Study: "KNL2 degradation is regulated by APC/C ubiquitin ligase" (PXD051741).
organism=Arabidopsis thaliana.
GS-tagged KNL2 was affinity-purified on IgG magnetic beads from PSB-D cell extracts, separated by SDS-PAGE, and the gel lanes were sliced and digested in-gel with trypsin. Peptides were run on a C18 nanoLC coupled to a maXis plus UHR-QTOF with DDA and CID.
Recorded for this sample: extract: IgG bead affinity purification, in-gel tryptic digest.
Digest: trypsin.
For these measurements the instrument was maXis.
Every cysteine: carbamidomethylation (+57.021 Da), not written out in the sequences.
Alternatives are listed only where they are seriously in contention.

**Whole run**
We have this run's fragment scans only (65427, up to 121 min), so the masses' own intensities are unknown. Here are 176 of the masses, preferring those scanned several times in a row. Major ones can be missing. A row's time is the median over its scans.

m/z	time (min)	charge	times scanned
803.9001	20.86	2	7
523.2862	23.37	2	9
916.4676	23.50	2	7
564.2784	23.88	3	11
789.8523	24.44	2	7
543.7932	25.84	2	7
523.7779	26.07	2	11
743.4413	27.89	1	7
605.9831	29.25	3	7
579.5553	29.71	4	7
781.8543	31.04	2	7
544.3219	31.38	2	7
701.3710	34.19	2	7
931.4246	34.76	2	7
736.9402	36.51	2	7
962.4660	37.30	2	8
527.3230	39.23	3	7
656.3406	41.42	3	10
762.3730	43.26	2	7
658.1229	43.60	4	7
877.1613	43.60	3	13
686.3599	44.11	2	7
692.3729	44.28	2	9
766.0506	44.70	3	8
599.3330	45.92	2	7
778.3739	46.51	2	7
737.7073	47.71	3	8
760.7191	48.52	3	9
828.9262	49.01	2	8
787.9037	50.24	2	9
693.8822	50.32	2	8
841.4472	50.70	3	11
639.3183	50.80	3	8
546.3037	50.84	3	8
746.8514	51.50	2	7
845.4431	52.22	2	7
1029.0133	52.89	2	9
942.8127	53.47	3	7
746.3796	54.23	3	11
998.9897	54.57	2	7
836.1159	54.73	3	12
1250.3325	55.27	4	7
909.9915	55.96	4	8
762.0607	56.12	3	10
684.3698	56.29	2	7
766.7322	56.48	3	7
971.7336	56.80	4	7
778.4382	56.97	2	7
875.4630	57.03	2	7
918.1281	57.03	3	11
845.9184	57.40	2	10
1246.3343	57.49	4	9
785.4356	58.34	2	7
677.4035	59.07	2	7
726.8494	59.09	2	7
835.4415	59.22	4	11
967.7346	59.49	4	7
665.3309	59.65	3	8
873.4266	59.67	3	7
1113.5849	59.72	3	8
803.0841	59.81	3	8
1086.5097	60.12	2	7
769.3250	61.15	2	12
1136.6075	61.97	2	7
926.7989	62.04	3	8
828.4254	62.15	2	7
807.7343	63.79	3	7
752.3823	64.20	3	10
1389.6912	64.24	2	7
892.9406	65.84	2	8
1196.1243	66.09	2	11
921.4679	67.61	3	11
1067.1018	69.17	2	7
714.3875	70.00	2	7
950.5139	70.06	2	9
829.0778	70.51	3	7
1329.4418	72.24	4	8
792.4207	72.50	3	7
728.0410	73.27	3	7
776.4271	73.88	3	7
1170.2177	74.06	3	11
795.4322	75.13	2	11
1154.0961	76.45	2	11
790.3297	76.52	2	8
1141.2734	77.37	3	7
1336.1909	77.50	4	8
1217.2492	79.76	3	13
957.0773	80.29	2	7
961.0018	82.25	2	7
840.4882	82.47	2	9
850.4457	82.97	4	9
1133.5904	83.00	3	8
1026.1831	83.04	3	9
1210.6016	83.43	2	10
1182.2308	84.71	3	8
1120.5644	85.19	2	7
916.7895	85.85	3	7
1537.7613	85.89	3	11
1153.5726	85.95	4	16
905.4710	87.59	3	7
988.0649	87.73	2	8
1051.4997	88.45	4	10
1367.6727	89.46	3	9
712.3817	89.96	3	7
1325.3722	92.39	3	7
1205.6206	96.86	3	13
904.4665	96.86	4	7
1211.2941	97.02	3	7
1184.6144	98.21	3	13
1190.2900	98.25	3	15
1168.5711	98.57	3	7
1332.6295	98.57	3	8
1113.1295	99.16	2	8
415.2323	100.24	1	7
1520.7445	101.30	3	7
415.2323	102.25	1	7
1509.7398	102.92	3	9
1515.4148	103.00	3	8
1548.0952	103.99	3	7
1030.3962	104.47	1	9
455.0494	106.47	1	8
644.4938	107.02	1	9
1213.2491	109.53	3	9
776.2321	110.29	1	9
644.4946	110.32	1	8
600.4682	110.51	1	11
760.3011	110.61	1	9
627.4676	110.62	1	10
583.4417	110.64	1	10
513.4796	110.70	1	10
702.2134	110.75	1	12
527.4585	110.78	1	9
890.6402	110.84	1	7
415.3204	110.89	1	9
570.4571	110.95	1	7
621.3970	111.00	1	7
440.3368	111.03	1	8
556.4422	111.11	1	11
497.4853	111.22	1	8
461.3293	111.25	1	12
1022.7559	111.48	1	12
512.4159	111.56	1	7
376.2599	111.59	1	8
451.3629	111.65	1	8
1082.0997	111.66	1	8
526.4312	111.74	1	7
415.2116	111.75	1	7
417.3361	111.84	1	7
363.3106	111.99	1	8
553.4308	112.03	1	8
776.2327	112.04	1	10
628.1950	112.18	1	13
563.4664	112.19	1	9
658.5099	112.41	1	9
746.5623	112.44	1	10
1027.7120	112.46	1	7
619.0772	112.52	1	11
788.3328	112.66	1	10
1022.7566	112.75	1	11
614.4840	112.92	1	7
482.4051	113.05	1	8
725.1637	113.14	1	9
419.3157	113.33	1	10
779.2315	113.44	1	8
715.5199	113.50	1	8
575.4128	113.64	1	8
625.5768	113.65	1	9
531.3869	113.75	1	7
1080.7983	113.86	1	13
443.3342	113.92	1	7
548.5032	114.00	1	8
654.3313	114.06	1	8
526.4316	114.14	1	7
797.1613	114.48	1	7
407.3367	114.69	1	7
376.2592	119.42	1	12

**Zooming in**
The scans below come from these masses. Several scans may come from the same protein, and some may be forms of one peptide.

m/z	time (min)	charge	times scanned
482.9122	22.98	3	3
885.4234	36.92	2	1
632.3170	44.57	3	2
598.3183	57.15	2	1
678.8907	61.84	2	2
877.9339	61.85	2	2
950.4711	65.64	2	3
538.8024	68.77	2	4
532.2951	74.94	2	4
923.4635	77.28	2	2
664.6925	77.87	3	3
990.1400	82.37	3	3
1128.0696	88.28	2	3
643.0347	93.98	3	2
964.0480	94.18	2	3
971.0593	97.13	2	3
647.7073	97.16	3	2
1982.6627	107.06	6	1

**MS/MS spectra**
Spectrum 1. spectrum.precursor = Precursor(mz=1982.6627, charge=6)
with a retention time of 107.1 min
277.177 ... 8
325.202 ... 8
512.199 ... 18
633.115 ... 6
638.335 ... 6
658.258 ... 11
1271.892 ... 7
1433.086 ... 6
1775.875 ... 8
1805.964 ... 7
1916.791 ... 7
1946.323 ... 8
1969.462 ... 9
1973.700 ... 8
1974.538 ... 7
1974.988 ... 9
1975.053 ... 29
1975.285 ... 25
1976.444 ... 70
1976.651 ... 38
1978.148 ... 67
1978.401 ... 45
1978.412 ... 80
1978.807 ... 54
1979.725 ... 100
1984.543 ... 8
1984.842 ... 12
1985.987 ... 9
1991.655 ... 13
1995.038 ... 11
ID: no confident match

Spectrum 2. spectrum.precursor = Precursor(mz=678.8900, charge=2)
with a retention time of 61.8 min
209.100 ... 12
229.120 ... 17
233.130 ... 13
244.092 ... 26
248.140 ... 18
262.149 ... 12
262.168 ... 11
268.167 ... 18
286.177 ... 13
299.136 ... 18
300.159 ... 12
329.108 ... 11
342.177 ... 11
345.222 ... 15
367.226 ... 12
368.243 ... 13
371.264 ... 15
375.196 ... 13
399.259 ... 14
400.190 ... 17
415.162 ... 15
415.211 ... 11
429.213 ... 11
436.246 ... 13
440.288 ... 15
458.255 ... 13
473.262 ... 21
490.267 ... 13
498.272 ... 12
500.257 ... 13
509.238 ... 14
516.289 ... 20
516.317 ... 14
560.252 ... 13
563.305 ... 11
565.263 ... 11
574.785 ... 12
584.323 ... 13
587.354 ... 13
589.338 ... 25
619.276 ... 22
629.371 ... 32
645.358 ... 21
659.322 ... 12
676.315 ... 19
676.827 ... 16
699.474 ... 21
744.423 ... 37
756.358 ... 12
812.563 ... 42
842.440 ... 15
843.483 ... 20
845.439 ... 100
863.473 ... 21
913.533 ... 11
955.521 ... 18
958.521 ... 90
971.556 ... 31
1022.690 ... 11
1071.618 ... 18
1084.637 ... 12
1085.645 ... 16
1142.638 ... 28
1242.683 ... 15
ID: ITALLEELEGLR
Confidence: 99%
Source protein: DNA repair protein RAD5A (RAD5A, Q9FNI6)
Peak labels:
mz,ion
268.167,b3-H2O
286.177,b3
300.159,internal-LEG
345.222,y3
371.264,a4
399.259,b4
563.305,y10-NH3++
587.354,y5
845.439,y7
958.521,y8
1071.618,y9
1142.638,y10

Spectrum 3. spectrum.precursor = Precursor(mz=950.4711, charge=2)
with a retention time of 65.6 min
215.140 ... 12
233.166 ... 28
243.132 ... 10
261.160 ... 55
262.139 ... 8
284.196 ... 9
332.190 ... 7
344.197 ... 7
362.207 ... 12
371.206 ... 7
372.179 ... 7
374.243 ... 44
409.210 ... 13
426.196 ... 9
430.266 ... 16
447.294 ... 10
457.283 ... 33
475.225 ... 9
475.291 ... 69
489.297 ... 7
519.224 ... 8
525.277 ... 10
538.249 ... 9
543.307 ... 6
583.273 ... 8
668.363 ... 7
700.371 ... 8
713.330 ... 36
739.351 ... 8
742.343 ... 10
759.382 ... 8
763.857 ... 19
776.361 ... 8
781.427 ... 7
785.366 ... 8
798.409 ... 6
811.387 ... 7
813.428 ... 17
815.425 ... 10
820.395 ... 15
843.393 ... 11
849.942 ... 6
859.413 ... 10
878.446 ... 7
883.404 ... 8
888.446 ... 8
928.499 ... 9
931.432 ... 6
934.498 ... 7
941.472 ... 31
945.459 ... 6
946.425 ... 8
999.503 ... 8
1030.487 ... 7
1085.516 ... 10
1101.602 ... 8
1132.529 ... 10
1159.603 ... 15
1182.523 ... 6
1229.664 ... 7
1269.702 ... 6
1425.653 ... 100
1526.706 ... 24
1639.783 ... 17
ID: IFLTPENLETGFEFDK
Confidence: 99%
Source protein: P-loop containing nucleoside triphosphate hydrolases superfamily protein (At3g19740, F4JCC9)
Peak labels:
mz,ion
215.140,internal-LT
233.166,a2
243.132,internal-LE
261.160,b2
262.139,y2
344.197,internal-FLT-H2O
362.207,internal-FLT
374.243,b3
409.210,y3
447.294,a4
457.283,b4-H2O
475.291,b4
538.249,y4
583.273,internal-PENLE
713.330,y12++
742.343,y6
763.857,y13++
798.409,b7-NH3
811.387,y14-H2O++
815.425,b7
820.395,y14++
843.393,y7
941.472,p-H2O++
1085.516,y9
1182.523,y10-NH3
1425.653,y12
1526.706,y13
1639.783,y14

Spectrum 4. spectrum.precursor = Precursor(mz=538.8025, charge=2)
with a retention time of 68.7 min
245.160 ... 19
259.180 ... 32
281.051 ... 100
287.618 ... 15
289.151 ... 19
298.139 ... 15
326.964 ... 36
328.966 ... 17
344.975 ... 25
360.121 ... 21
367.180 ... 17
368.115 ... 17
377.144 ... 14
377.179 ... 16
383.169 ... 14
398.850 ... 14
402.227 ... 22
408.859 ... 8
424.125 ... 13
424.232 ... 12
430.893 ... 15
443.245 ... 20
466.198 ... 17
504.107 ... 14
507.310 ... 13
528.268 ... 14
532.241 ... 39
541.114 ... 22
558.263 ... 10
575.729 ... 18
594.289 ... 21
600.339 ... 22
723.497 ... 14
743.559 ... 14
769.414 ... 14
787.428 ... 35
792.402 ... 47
ID: unassigned

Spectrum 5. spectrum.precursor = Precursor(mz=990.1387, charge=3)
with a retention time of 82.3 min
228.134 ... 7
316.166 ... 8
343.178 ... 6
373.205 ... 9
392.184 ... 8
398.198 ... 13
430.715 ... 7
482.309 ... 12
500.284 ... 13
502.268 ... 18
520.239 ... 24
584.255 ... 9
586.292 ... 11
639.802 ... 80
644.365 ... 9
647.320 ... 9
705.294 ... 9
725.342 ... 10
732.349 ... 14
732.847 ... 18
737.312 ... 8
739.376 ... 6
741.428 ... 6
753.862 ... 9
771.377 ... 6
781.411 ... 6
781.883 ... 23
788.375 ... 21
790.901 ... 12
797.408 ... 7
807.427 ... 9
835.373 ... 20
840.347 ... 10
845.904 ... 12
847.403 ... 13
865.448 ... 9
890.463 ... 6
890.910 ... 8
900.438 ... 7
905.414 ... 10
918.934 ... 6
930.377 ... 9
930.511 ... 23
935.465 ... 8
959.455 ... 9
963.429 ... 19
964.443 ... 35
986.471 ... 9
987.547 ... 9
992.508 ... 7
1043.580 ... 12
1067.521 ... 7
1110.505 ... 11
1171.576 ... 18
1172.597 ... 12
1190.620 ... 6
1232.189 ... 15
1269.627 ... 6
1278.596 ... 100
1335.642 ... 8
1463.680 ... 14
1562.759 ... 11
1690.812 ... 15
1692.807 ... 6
ID: ITMEDFLHAIYEVQPAFGASTDDLER
Confidence: 90%
Source protein: Vesicle-fusing ATPase (NSF, Q9M0Y8)
Peak labels:
mz,ion
228.134,internal-VQ
316.166,internal-PAF
392.184,internal-YEV
520.239,internal-YEVQ
586.292,b10++
639.802,y12++
732.349,b12++
732.847,b12++ iso1
737.312,b6
781.883,b13++
835.373,y7
845.904,b14++
890.910,y16-NH3++
963.429,y9
1067.521,b19++
1110.505,y10
1171.576,b10
1278.596,y12
1463.680,b12
1562.759,b13
1690.812,b14

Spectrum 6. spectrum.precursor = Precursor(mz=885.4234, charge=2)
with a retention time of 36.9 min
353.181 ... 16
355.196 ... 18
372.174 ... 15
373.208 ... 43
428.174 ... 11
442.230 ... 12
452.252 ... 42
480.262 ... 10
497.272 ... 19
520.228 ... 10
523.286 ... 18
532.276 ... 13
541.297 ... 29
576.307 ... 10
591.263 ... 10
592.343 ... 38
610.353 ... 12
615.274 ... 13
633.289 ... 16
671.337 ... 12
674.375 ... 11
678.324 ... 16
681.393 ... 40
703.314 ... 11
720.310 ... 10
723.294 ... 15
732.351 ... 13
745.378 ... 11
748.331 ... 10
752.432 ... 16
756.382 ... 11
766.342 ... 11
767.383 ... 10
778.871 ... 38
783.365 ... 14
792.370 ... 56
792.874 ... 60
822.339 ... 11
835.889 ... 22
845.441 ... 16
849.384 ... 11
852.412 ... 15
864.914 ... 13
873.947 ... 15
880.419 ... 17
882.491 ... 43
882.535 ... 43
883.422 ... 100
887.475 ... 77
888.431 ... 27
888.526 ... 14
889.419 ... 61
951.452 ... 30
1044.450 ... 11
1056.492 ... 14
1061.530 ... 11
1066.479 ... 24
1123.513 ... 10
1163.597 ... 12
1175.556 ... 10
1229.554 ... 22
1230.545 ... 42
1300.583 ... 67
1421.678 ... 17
ID: VSPSVAYDATTM(+15.99)NELR
Confidence: 99%
Source protein: P-loop containing nucleoside triphosphate hydrolases superfamily protein (At3g19740, F4JCC9)
Peak labels:
mz,ion
353.181,b4-H2O
355.196,internal-PSVA
452.252,b5-H2O
523.286,b6-H2O
541.297,b6
615.274,y10++
633.289,internal-PSVAYD
678.324,y5
783.365,y14-H2O++
792.370,y14++
792.874,y14++ iso1
835.889,y15++
880.419,y7
951.452,y8
1066.479,y9
1175.556,b12-CH4SO
1229.554,y10
1300.583,y11

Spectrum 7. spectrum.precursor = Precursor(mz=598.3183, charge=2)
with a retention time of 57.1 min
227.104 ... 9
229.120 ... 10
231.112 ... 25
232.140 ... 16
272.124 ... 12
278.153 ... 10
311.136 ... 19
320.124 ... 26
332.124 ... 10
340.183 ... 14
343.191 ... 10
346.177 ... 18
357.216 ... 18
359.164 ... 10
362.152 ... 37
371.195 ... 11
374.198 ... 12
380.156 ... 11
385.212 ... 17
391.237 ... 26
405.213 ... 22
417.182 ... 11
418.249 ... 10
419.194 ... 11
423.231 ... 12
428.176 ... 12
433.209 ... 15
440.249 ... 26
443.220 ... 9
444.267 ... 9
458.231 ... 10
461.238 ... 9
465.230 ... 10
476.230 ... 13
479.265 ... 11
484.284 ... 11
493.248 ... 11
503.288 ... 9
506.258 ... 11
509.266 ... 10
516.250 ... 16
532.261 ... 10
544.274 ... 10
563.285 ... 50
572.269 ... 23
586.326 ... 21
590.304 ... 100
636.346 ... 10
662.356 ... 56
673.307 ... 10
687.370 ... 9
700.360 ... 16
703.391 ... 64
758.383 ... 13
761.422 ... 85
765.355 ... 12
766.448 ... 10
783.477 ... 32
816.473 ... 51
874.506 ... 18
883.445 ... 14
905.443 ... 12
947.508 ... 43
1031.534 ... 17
ID: FTMILPNFGR
Confidence: 99%
Source protein: P-loop containing nucleoside triphosphate hydrolases superfamily protein (At3g19740, F4JCC9)
Peak labels:
mz,ion
231.112,b2-H2O
232.140,y2
346.177,internal-TMI
362.152,b3-H2O
476.230,y4-NH3
493.248,b4
590.304,y5
703.391,b6
816.473,y7
947.508,y8
1031.534,y9-NH3
Probably co-isolated: GDFIVVGDLMK/2 at m/z 597.32, with y2 278.153, b3 320.124, y3 391.237, b4 433.209, y5 563.285, y6 662.356, y7 761.422, y8 874.506

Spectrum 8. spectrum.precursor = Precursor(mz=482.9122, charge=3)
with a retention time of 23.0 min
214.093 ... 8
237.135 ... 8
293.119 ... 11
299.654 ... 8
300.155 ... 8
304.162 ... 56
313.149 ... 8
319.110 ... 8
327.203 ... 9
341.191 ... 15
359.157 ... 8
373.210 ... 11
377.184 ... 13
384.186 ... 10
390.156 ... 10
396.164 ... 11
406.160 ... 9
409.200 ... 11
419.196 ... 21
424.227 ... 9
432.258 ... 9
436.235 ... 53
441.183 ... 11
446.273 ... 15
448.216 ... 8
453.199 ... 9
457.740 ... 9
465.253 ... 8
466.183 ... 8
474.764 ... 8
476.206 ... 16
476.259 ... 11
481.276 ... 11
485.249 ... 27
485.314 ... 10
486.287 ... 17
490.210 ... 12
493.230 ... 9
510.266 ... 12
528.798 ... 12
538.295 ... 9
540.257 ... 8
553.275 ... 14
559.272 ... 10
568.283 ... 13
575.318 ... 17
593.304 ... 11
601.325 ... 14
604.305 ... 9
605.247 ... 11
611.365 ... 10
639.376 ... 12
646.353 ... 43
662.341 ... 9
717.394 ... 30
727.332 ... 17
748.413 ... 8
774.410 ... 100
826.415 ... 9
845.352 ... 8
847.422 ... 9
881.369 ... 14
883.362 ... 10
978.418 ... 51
ID: LVQKPFEEGDER
Confidence: 99%
Source protein: DNA repair protein RAD5A (RAD5A, Q9FNI6)
Peak labels:
mz,ion
304.162,y2
419.196,y3
441.183,y7++
476.206,y4
605.247,y5
881.369,y7
978.418,y8

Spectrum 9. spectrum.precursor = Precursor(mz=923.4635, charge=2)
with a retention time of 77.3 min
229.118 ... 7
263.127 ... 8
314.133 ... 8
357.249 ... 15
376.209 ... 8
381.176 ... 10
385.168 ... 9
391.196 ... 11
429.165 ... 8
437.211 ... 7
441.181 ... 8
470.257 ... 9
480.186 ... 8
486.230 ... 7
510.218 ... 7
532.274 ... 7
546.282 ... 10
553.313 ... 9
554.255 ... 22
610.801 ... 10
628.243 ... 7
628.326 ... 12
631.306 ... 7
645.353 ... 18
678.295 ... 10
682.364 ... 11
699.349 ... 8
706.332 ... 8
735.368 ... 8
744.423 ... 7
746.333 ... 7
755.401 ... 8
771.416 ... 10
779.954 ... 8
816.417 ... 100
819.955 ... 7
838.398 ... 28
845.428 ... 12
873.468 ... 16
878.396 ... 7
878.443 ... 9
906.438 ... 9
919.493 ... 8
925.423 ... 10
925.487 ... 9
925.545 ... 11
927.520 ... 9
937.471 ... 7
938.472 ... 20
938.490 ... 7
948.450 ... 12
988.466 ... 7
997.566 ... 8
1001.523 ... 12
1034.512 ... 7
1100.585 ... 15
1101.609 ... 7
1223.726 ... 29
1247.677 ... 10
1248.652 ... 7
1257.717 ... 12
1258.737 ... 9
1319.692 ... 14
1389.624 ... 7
ID: DVPSEAFVQEVVEELR
Confidence: 99%
Source protein: DNA repair protein RAD5A (RAD5A, Q9FNI6)
Peak labels:
mz,ion
314.133,internal-PSE
381.176,b4-H2O
385.168,internal-PSEA
510.218,b5-H2O
546.282,y4
628.326,y5-NH3
631.306,internal-PSEAFV
645.353,y5
744.423,y6
746.333,b7
816.417,y14++
873.468,y7
1001.523,y8
1100.585,y9
1247.677,y10

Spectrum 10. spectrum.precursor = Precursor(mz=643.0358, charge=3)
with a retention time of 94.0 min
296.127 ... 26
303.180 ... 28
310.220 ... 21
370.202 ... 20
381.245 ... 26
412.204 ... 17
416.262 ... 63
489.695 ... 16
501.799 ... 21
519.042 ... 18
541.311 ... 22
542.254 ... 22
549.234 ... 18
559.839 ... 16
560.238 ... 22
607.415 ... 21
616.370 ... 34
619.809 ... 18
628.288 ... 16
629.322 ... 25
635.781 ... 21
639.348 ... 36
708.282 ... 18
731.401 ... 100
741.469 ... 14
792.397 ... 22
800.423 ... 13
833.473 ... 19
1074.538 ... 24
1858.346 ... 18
ID: LAPVIIFVDEVDSLLGAR
Confidence: 90%
Source protein: P-loop containing nucleoside triphosphate hydrolases superfamily protein (At3g19740, F4JCC9)
Peak labels:
mz,ion
303.180,y3
381.245,b4
416.262,y4
607.415,b6
616.370,y6
731.401,y7
1074.538,y10

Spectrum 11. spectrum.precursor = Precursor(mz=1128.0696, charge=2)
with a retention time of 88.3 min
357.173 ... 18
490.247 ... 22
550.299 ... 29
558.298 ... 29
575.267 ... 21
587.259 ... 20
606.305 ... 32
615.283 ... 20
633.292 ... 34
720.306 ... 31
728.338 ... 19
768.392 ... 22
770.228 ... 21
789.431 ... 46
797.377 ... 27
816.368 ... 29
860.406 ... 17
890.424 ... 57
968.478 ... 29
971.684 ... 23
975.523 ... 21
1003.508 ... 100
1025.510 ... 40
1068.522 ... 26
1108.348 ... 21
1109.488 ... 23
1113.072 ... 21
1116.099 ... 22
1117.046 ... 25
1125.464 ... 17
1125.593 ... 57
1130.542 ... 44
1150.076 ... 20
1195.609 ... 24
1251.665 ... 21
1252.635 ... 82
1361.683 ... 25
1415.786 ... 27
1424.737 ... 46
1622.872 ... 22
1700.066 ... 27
ID: EFNLESLGIGGLGAEFADIFR
Confidence: 90%
Source protein: Vesicle-fusing ATPase (NSF, Q9M0Y8)
Peak labels:
mz,ion
550.299,y4
615.283,b5-H2O
633.292,b5
720.306,b6
768.392,y6
816.368,b7-NH3
890.424,b8
968.478,y8
1003.508,b9
1025.510,y9
1195.609,y11
1252.635,y12
1622.872,y16

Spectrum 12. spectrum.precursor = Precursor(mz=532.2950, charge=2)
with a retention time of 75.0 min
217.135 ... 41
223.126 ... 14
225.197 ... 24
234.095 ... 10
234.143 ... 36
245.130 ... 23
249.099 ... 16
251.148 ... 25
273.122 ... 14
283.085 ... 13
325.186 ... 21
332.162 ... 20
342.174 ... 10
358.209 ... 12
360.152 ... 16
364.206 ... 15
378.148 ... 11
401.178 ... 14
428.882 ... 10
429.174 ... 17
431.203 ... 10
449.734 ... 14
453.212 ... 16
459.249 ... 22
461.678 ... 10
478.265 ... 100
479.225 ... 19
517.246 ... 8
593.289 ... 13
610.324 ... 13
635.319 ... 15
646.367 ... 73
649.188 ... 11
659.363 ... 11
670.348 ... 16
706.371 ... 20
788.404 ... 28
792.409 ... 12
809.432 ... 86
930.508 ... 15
ID: not identified

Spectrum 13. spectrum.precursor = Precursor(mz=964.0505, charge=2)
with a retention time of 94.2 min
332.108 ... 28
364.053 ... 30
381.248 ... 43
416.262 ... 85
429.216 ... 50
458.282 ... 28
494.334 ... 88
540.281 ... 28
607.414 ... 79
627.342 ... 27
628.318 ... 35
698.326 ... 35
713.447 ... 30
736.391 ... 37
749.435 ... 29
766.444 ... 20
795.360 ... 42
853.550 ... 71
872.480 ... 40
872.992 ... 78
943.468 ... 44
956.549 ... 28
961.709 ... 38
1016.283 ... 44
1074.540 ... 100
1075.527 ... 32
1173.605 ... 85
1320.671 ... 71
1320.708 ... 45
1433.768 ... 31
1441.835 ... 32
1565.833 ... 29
The same neutral mass as scan 10, at another charge and at about the same time. Shared peaks include scan 10's b4, b6, y4 and y10.
ID: LAPVIIFVDEVDSLLGAR
Confidence: 90%
Source protein: P-loop containing nucleoside triphosphate hydrolases superfamily protein (At3g19740, F4JCC9)
Peak labels:
mz,ion
381.248,b4
416.262,y4
494.334,b5
607.414,b6
853.550,b8
1074.540,y10
1173.605,y11
1320.671,y12
1433.768,y13

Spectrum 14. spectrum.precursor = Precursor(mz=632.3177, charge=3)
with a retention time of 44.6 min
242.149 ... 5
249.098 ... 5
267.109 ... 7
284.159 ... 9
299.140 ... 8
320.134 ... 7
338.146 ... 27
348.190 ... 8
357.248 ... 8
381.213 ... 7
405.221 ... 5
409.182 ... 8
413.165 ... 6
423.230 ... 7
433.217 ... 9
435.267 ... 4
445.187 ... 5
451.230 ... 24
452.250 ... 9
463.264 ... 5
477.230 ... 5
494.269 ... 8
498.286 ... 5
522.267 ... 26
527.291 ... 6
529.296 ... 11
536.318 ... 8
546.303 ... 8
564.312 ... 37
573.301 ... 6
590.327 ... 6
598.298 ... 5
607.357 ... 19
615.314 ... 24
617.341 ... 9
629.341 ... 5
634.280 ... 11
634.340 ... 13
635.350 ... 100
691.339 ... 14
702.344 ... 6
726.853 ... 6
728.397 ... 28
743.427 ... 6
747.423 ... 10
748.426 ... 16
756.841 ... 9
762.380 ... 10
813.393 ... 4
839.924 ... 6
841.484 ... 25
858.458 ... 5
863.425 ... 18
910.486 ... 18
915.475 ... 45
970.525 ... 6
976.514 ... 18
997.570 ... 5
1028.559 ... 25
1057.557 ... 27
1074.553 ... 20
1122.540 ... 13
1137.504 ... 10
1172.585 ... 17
ID: VAVIFDIGGDTSSEGGDKK
Confidence: 60%
Source protein: P-loop containing nucleoside triphosphate hydrolases superfamily protein (At3g19740, F4JCC9), if the peptide is right
Peak labels:
mz,ion
615.314,y6-H2O
702.344,y7-H2O
756.841,y15++
813.393,y16++
1137.504,y12

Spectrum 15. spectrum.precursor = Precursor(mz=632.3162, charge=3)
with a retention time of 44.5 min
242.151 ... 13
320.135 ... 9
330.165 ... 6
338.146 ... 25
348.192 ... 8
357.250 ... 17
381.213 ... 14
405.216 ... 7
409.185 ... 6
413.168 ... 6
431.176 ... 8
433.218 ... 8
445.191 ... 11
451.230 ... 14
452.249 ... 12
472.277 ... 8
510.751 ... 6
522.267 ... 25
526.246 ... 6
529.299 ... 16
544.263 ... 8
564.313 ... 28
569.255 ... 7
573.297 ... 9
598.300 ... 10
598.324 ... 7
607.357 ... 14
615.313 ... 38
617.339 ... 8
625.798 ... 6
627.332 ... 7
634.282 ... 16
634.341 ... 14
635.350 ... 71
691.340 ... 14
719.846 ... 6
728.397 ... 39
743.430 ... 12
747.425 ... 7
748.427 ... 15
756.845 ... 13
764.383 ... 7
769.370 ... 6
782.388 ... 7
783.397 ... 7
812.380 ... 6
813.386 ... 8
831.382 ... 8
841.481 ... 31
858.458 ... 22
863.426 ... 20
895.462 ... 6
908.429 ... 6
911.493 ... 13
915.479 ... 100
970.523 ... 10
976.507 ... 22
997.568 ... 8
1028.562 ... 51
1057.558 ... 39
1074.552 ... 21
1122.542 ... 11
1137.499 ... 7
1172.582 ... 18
ID: VAVIFDIGGDTSSEGGDKK
Confidence: 90%
Source protein: P-loop containing nucleoside triphosphate hydrolases superfamily protein (At3g19740, F4JCC9)
Peak labels:
mz,ion
569.255,y12++
615.313,y6-H2O
625.798,y13++
756.845,y15++
813.386,y16++
908.429,y9
1137.499,y12

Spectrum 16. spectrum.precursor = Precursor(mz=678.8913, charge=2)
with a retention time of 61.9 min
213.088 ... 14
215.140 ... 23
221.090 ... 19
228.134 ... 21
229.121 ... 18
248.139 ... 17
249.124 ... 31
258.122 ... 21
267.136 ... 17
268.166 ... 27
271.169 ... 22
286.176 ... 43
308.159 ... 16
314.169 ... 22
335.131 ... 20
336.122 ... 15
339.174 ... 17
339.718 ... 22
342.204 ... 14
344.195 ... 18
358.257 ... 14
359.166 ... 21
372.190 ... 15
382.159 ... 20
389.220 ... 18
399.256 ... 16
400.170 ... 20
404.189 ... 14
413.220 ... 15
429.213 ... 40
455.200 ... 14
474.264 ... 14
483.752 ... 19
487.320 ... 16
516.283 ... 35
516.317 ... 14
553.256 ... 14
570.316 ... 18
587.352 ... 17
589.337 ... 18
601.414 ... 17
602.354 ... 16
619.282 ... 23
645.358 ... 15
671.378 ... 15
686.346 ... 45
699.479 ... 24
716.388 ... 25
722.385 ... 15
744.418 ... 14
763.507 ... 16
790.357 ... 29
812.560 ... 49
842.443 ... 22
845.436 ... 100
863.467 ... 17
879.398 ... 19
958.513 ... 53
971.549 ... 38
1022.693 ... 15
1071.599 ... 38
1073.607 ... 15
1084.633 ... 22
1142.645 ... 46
The same precursor as scan 2 and at about the same time. Recurring here: that scan's b3, b4, y5, y7, y8, y9 and y10.
ID: ITALLEELEGLR
Confidence: 99%
Source protein: DNA repair protein RAD5A (RAD5A, Q9FNI6)
Peak labels:
mz,ion
215.140,b2
268.166,b3-H2O
286.176,b3
399.256,b4
474.264,y4
570.316,y5-NH3
587.352,y5
716.388,y6
845.436,y7
958.513,y8
1071.599,y9
1142.645,y10

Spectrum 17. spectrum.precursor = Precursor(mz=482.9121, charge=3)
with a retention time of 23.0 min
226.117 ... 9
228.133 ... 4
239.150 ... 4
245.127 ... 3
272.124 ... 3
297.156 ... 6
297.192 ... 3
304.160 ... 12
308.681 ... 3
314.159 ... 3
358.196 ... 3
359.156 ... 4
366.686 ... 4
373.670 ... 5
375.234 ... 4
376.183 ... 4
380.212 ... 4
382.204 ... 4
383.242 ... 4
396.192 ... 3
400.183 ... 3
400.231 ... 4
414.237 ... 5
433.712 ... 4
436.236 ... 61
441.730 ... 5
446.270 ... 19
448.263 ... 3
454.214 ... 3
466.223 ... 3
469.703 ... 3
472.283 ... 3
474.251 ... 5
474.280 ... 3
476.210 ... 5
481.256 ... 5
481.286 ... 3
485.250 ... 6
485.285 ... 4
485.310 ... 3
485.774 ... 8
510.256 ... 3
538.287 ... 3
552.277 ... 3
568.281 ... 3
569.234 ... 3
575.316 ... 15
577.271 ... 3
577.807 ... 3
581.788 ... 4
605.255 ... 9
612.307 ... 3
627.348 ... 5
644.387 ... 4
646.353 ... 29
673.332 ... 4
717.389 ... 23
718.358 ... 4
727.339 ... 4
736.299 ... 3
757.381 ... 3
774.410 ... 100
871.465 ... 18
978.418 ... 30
Same precursor as scan 8 and at about the same time. Recurring here: scan 8's y2, y4, y5 and y8.
ID: LVQKPFEEGDER
Confidence: 90%
Source protein: DNA repair protein RAD5A (RAD5A, Q9FNI6)
Peak labels:
mz,ion
304.160,y2
476.210,y4
605.255,y5
978.418,y8

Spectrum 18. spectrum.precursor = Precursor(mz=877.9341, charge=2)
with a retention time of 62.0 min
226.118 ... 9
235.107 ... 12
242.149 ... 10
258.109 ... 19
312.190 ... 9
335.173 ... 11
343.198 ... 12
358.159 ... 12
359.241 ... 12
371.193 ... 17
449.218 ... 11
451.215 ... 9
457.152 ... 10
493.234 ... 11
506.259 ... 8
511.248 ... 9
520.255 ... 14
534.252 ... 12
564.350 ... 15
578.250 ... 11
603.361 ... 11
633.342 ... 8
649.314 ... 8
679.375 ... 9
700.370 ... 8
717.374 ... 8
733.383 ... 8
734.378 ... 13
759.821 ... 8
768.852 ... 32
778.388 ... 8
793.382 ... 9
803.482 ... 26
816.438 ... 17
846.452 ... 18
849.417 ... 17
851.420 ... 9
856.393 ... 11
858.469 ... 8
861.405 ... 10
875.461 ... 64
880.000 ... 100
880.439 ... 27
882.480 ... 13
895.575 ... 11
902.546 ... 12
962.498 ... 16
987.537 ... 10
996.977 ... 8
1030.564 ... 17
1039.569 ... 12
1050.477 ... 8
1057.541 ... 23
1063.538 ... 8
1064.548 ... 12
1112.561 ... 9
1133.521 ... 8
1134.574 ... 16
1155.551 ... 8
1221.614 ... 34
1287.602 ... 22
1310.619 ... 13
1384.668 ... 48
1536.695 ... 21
ID: ADAIYSATLDTIANMGK
Confidence: 99%
Source protein: a variant or close relative of 26S proteasome non-ATPase regulatory subunit 11 homolog (RPN6, Q9LP45)
Peak labels:
mz,ion
258.109,b3
335.173,y3
343.198,a4
371.193,b4
449.218,y4
506.259,a5
520.255,y5
534.252,b5
633.342,y6
717.374,y7-NH3
734.378,y7
793.382,b8
849.417,y8
962.498,y9
1063.538,y10
1134.574,y11
1221.614,y12
1384.668,y13

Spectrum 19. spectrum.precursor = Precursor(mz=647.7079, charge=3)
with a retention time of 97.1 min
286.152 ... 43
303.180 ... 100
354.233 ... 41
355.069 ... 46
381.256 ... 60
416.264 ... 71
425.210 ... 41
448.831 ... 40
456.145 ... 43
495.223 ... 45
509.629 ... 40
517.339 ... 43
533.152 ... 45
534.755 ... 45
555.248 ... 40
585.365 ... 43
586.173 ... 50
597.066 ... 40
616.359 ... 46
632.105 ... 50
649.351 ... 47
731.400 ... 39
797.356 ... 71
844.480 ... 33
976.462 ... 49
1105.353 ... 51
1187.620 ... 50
ID: LAPVIIFVDEIDSLLGAR
Confidence: 90%
Source protein: a variant or close relative of P-loop containing nucleoside triphosphate hydrolases superfamily protein (At3g19740, F4JCC9)
Peak labels:
mz,ion
286.152,y3-NH3
303.180,y3
381.256,b4
416.264,y4
731.400,y7
844.480,y8
1187.620,y11

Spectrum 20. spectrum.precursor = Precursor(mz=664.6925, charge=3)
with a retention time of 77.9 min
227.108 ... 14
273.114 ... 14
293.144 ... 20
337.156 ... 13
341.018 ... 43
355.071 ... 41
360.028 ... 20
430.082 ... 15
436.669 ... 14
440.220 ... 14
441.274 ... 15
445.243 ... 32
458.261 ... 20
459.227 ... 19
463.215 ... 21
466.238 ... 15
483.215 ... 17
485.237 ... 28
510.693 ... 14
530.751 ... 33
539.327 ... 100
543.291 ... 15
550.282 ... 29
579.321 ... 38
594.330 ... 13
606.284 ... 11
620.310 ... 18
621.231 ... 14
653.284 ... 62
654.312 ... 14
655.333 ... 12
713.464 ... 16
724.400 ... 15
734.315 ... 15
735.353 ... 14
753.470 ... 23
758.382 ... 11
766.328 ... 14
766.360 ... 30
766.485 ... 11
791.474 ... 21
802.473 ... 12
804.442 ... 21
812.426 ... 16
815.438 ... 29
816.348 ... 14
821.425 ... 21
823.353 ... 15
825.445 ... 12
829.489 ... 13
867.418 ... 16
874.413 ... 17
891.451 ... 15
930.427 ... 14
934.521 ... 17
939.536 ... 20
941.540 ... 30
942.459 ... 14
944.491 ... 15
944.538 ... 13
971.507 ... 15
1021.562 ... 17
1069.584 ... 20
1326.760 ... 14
ID: AEDILSTLQSLELIQYR
Confidence: 90%
Source protein: Histone acetyltransferase of the MYST family 1 (HAM1, Q9FLF7) (or a close relative)
Peak labels:
mz,ion
466.238,y3
579.321,y4
971.507,b9
1021.562,y8

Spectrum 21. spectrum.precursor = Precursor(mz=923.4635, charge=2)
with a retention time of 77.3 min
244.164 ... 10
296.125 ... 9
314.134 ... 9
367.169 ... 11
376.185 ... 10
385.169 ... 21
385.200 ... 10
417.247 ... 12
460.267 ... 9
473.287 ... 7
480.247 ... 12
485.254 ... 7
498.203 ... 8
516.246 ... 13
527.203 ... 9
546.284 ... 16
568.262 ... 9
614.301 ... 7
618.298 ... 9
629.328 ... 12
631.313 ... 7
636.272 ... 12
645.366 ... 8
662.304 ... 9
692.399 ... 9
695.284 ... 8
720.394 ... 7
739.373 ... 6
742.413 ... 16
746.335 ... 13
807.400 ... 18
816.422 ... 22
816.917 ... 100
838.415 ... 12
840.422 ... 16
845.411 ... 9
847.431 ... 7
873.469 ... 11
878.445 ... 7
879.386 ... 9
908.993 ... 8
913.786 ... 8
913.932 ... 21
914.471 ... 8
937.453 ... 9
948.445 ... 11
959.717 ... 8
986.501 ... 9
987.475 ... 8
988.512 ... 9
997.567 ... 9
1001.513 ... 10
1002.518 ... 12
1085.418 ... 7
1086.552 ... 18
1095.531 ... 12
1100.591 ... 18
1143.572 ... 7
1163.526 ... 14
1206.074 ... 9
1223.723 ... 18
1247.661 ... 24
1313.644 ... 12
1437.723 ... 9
The same precursor as scan 9 and at about the same time. The peaks in common include scan 9's b7, y4, y5, y7, y8, y9, y10 and y14++.
ID: DVPSEAFVQEVVEELR
Confidence: 99%
Source protein: DNA repair protein RAD5A (RAD5A, Q9FNI6)
Peak labels:
mz,ion
296.125,internal-PSE-H2O
314.134,internal-PSE
417.247,y3
546.284,y4
631.313,internal-PSEAFV
645.366,y5
746.335,b7
807.400,y14-H2O++
816.422,y14++
845.411,b8
873.469,y7
914.471,p-H2O++
1001.513,y8
1002.518,y8 iso1
1100.591,y9
1247.661,y10

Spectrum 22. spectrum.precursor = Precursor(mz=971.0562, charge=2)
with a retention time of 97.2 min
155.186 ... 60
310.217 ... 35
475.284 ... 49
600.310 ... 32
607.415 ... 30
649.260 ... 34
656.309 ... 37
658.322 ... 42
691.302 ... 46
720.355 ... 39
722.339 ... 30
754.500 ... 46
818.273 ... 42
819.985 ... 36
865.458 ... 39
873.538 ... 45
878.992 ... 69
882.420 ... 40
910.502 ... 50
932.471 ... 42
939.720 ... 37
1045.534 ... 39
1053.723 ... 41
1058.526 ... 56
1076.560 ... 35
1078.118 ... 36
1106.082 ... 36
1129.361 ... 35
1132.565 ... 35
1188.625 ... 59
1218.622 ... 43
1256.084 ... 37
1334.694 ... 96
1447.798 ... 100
ID: LAPVIIFVDEIDSLLGAR
Confidence: 60%
Source protein: a variant or close relative of P-loop containing nucleoside triphosphate hydrolases superfamily protein (At3g19740, F4JCC9), if the peptide is right
Peak labels:
mz,ion
607.415,b6
754.500,b7
878.992,y16++
1334.694,y12
1447.798,y13

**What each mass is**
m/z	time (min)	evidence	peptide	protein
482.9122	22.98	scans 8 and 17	LVQKPFEEGDER	RAD5A
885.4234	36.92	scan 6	VSPSVAYDATTM(+15.99)NELR	P-loop containing nucleoside triphosphate hydrolases superfamily protein (F4JCC9)
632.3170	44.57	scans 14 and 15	VAVIFDIGGDTSSEGGDKK	P-loop containing nucleoside triphosphate hydrolases superfamily protein (F4JCC9)
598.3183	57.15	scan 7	FTMILPNFGR	P-loop containing nucleoside triphosphate hydrolases superfamily protein (F4JCC9)
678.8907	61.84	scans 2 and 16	ITALLEELEGLR	RAD5A
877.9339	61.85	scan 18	ADAIYSATLDTIANMGK	a variant or close relative of RPN6
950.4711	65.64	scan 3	IFLTPENLETGFEFDK	P-loop containing nucleoside triphosphate hydrolases superfamily protein (F4JCC9)
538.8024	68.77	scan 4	unassigned	-
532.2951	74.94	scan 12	unassigned	-
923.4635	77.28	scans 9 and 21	DVPSEAFVQEVVEELR	RAD5A
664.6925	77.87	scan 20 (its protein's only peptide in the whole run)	AEDILSTLQSLELIQYR	HAM1 (or a close relative) (rests on one peptide)
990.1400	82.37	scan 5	ITMEDFLHAIYEVQPAFGASTDDLER	NSF
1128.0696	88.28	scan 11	EFNLESLGIGGLGAEFADIFR	NSF
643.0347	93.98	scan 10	LAPVIIFVDEVDSLLGAR	P-loop containing nucleoside triphosphate hydrolases superfamily protein (F4JCC9)
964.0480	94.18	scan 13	LAPVIIFVDEVDSLLGAR	P-loop containing nucleoside triphosphate hydrolases superfamily protein (F4JCC9)
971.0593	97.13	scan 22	LAPVIIFVDEIDSLLGAR (uncertain)	a variant or close relative of P-loop containing nucleoside triphosphate hydrolases superfamily protein (F4JCC9), if the peptide is right
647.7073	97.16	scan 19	LAPVIIFVDEIDSLLGAR	a variant or close relative of P-loop containing nucleoside triphosphate hydrolases superfamily protein (F4JCC9)
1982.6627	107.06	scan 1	unassigned	-

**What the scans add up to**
- Scans 2, 8, 9, 16, 17 and 21: 3 peptides of DNA repair protein RAD5A (RAD5A, Q9FNI6). These scans cover residues 633-644, 772-787 and 865-876 of its 1029 residues.
- Scans 3, 6, 7, 10, 13, 15 and 19: 6 peptides of P-loop containing nucleoside triphosphate hydrolases superfamily protein (At3g19740, F4JCC9) or of its close relatives. Scans 14 and 22 may belong here too.
- Scans 5 and 11: 2 peptides of Vesicle-fusing ATPase (NSF, Q9M0Y8). These scans cover residues 209-229 and 470-495 of its 742 residues.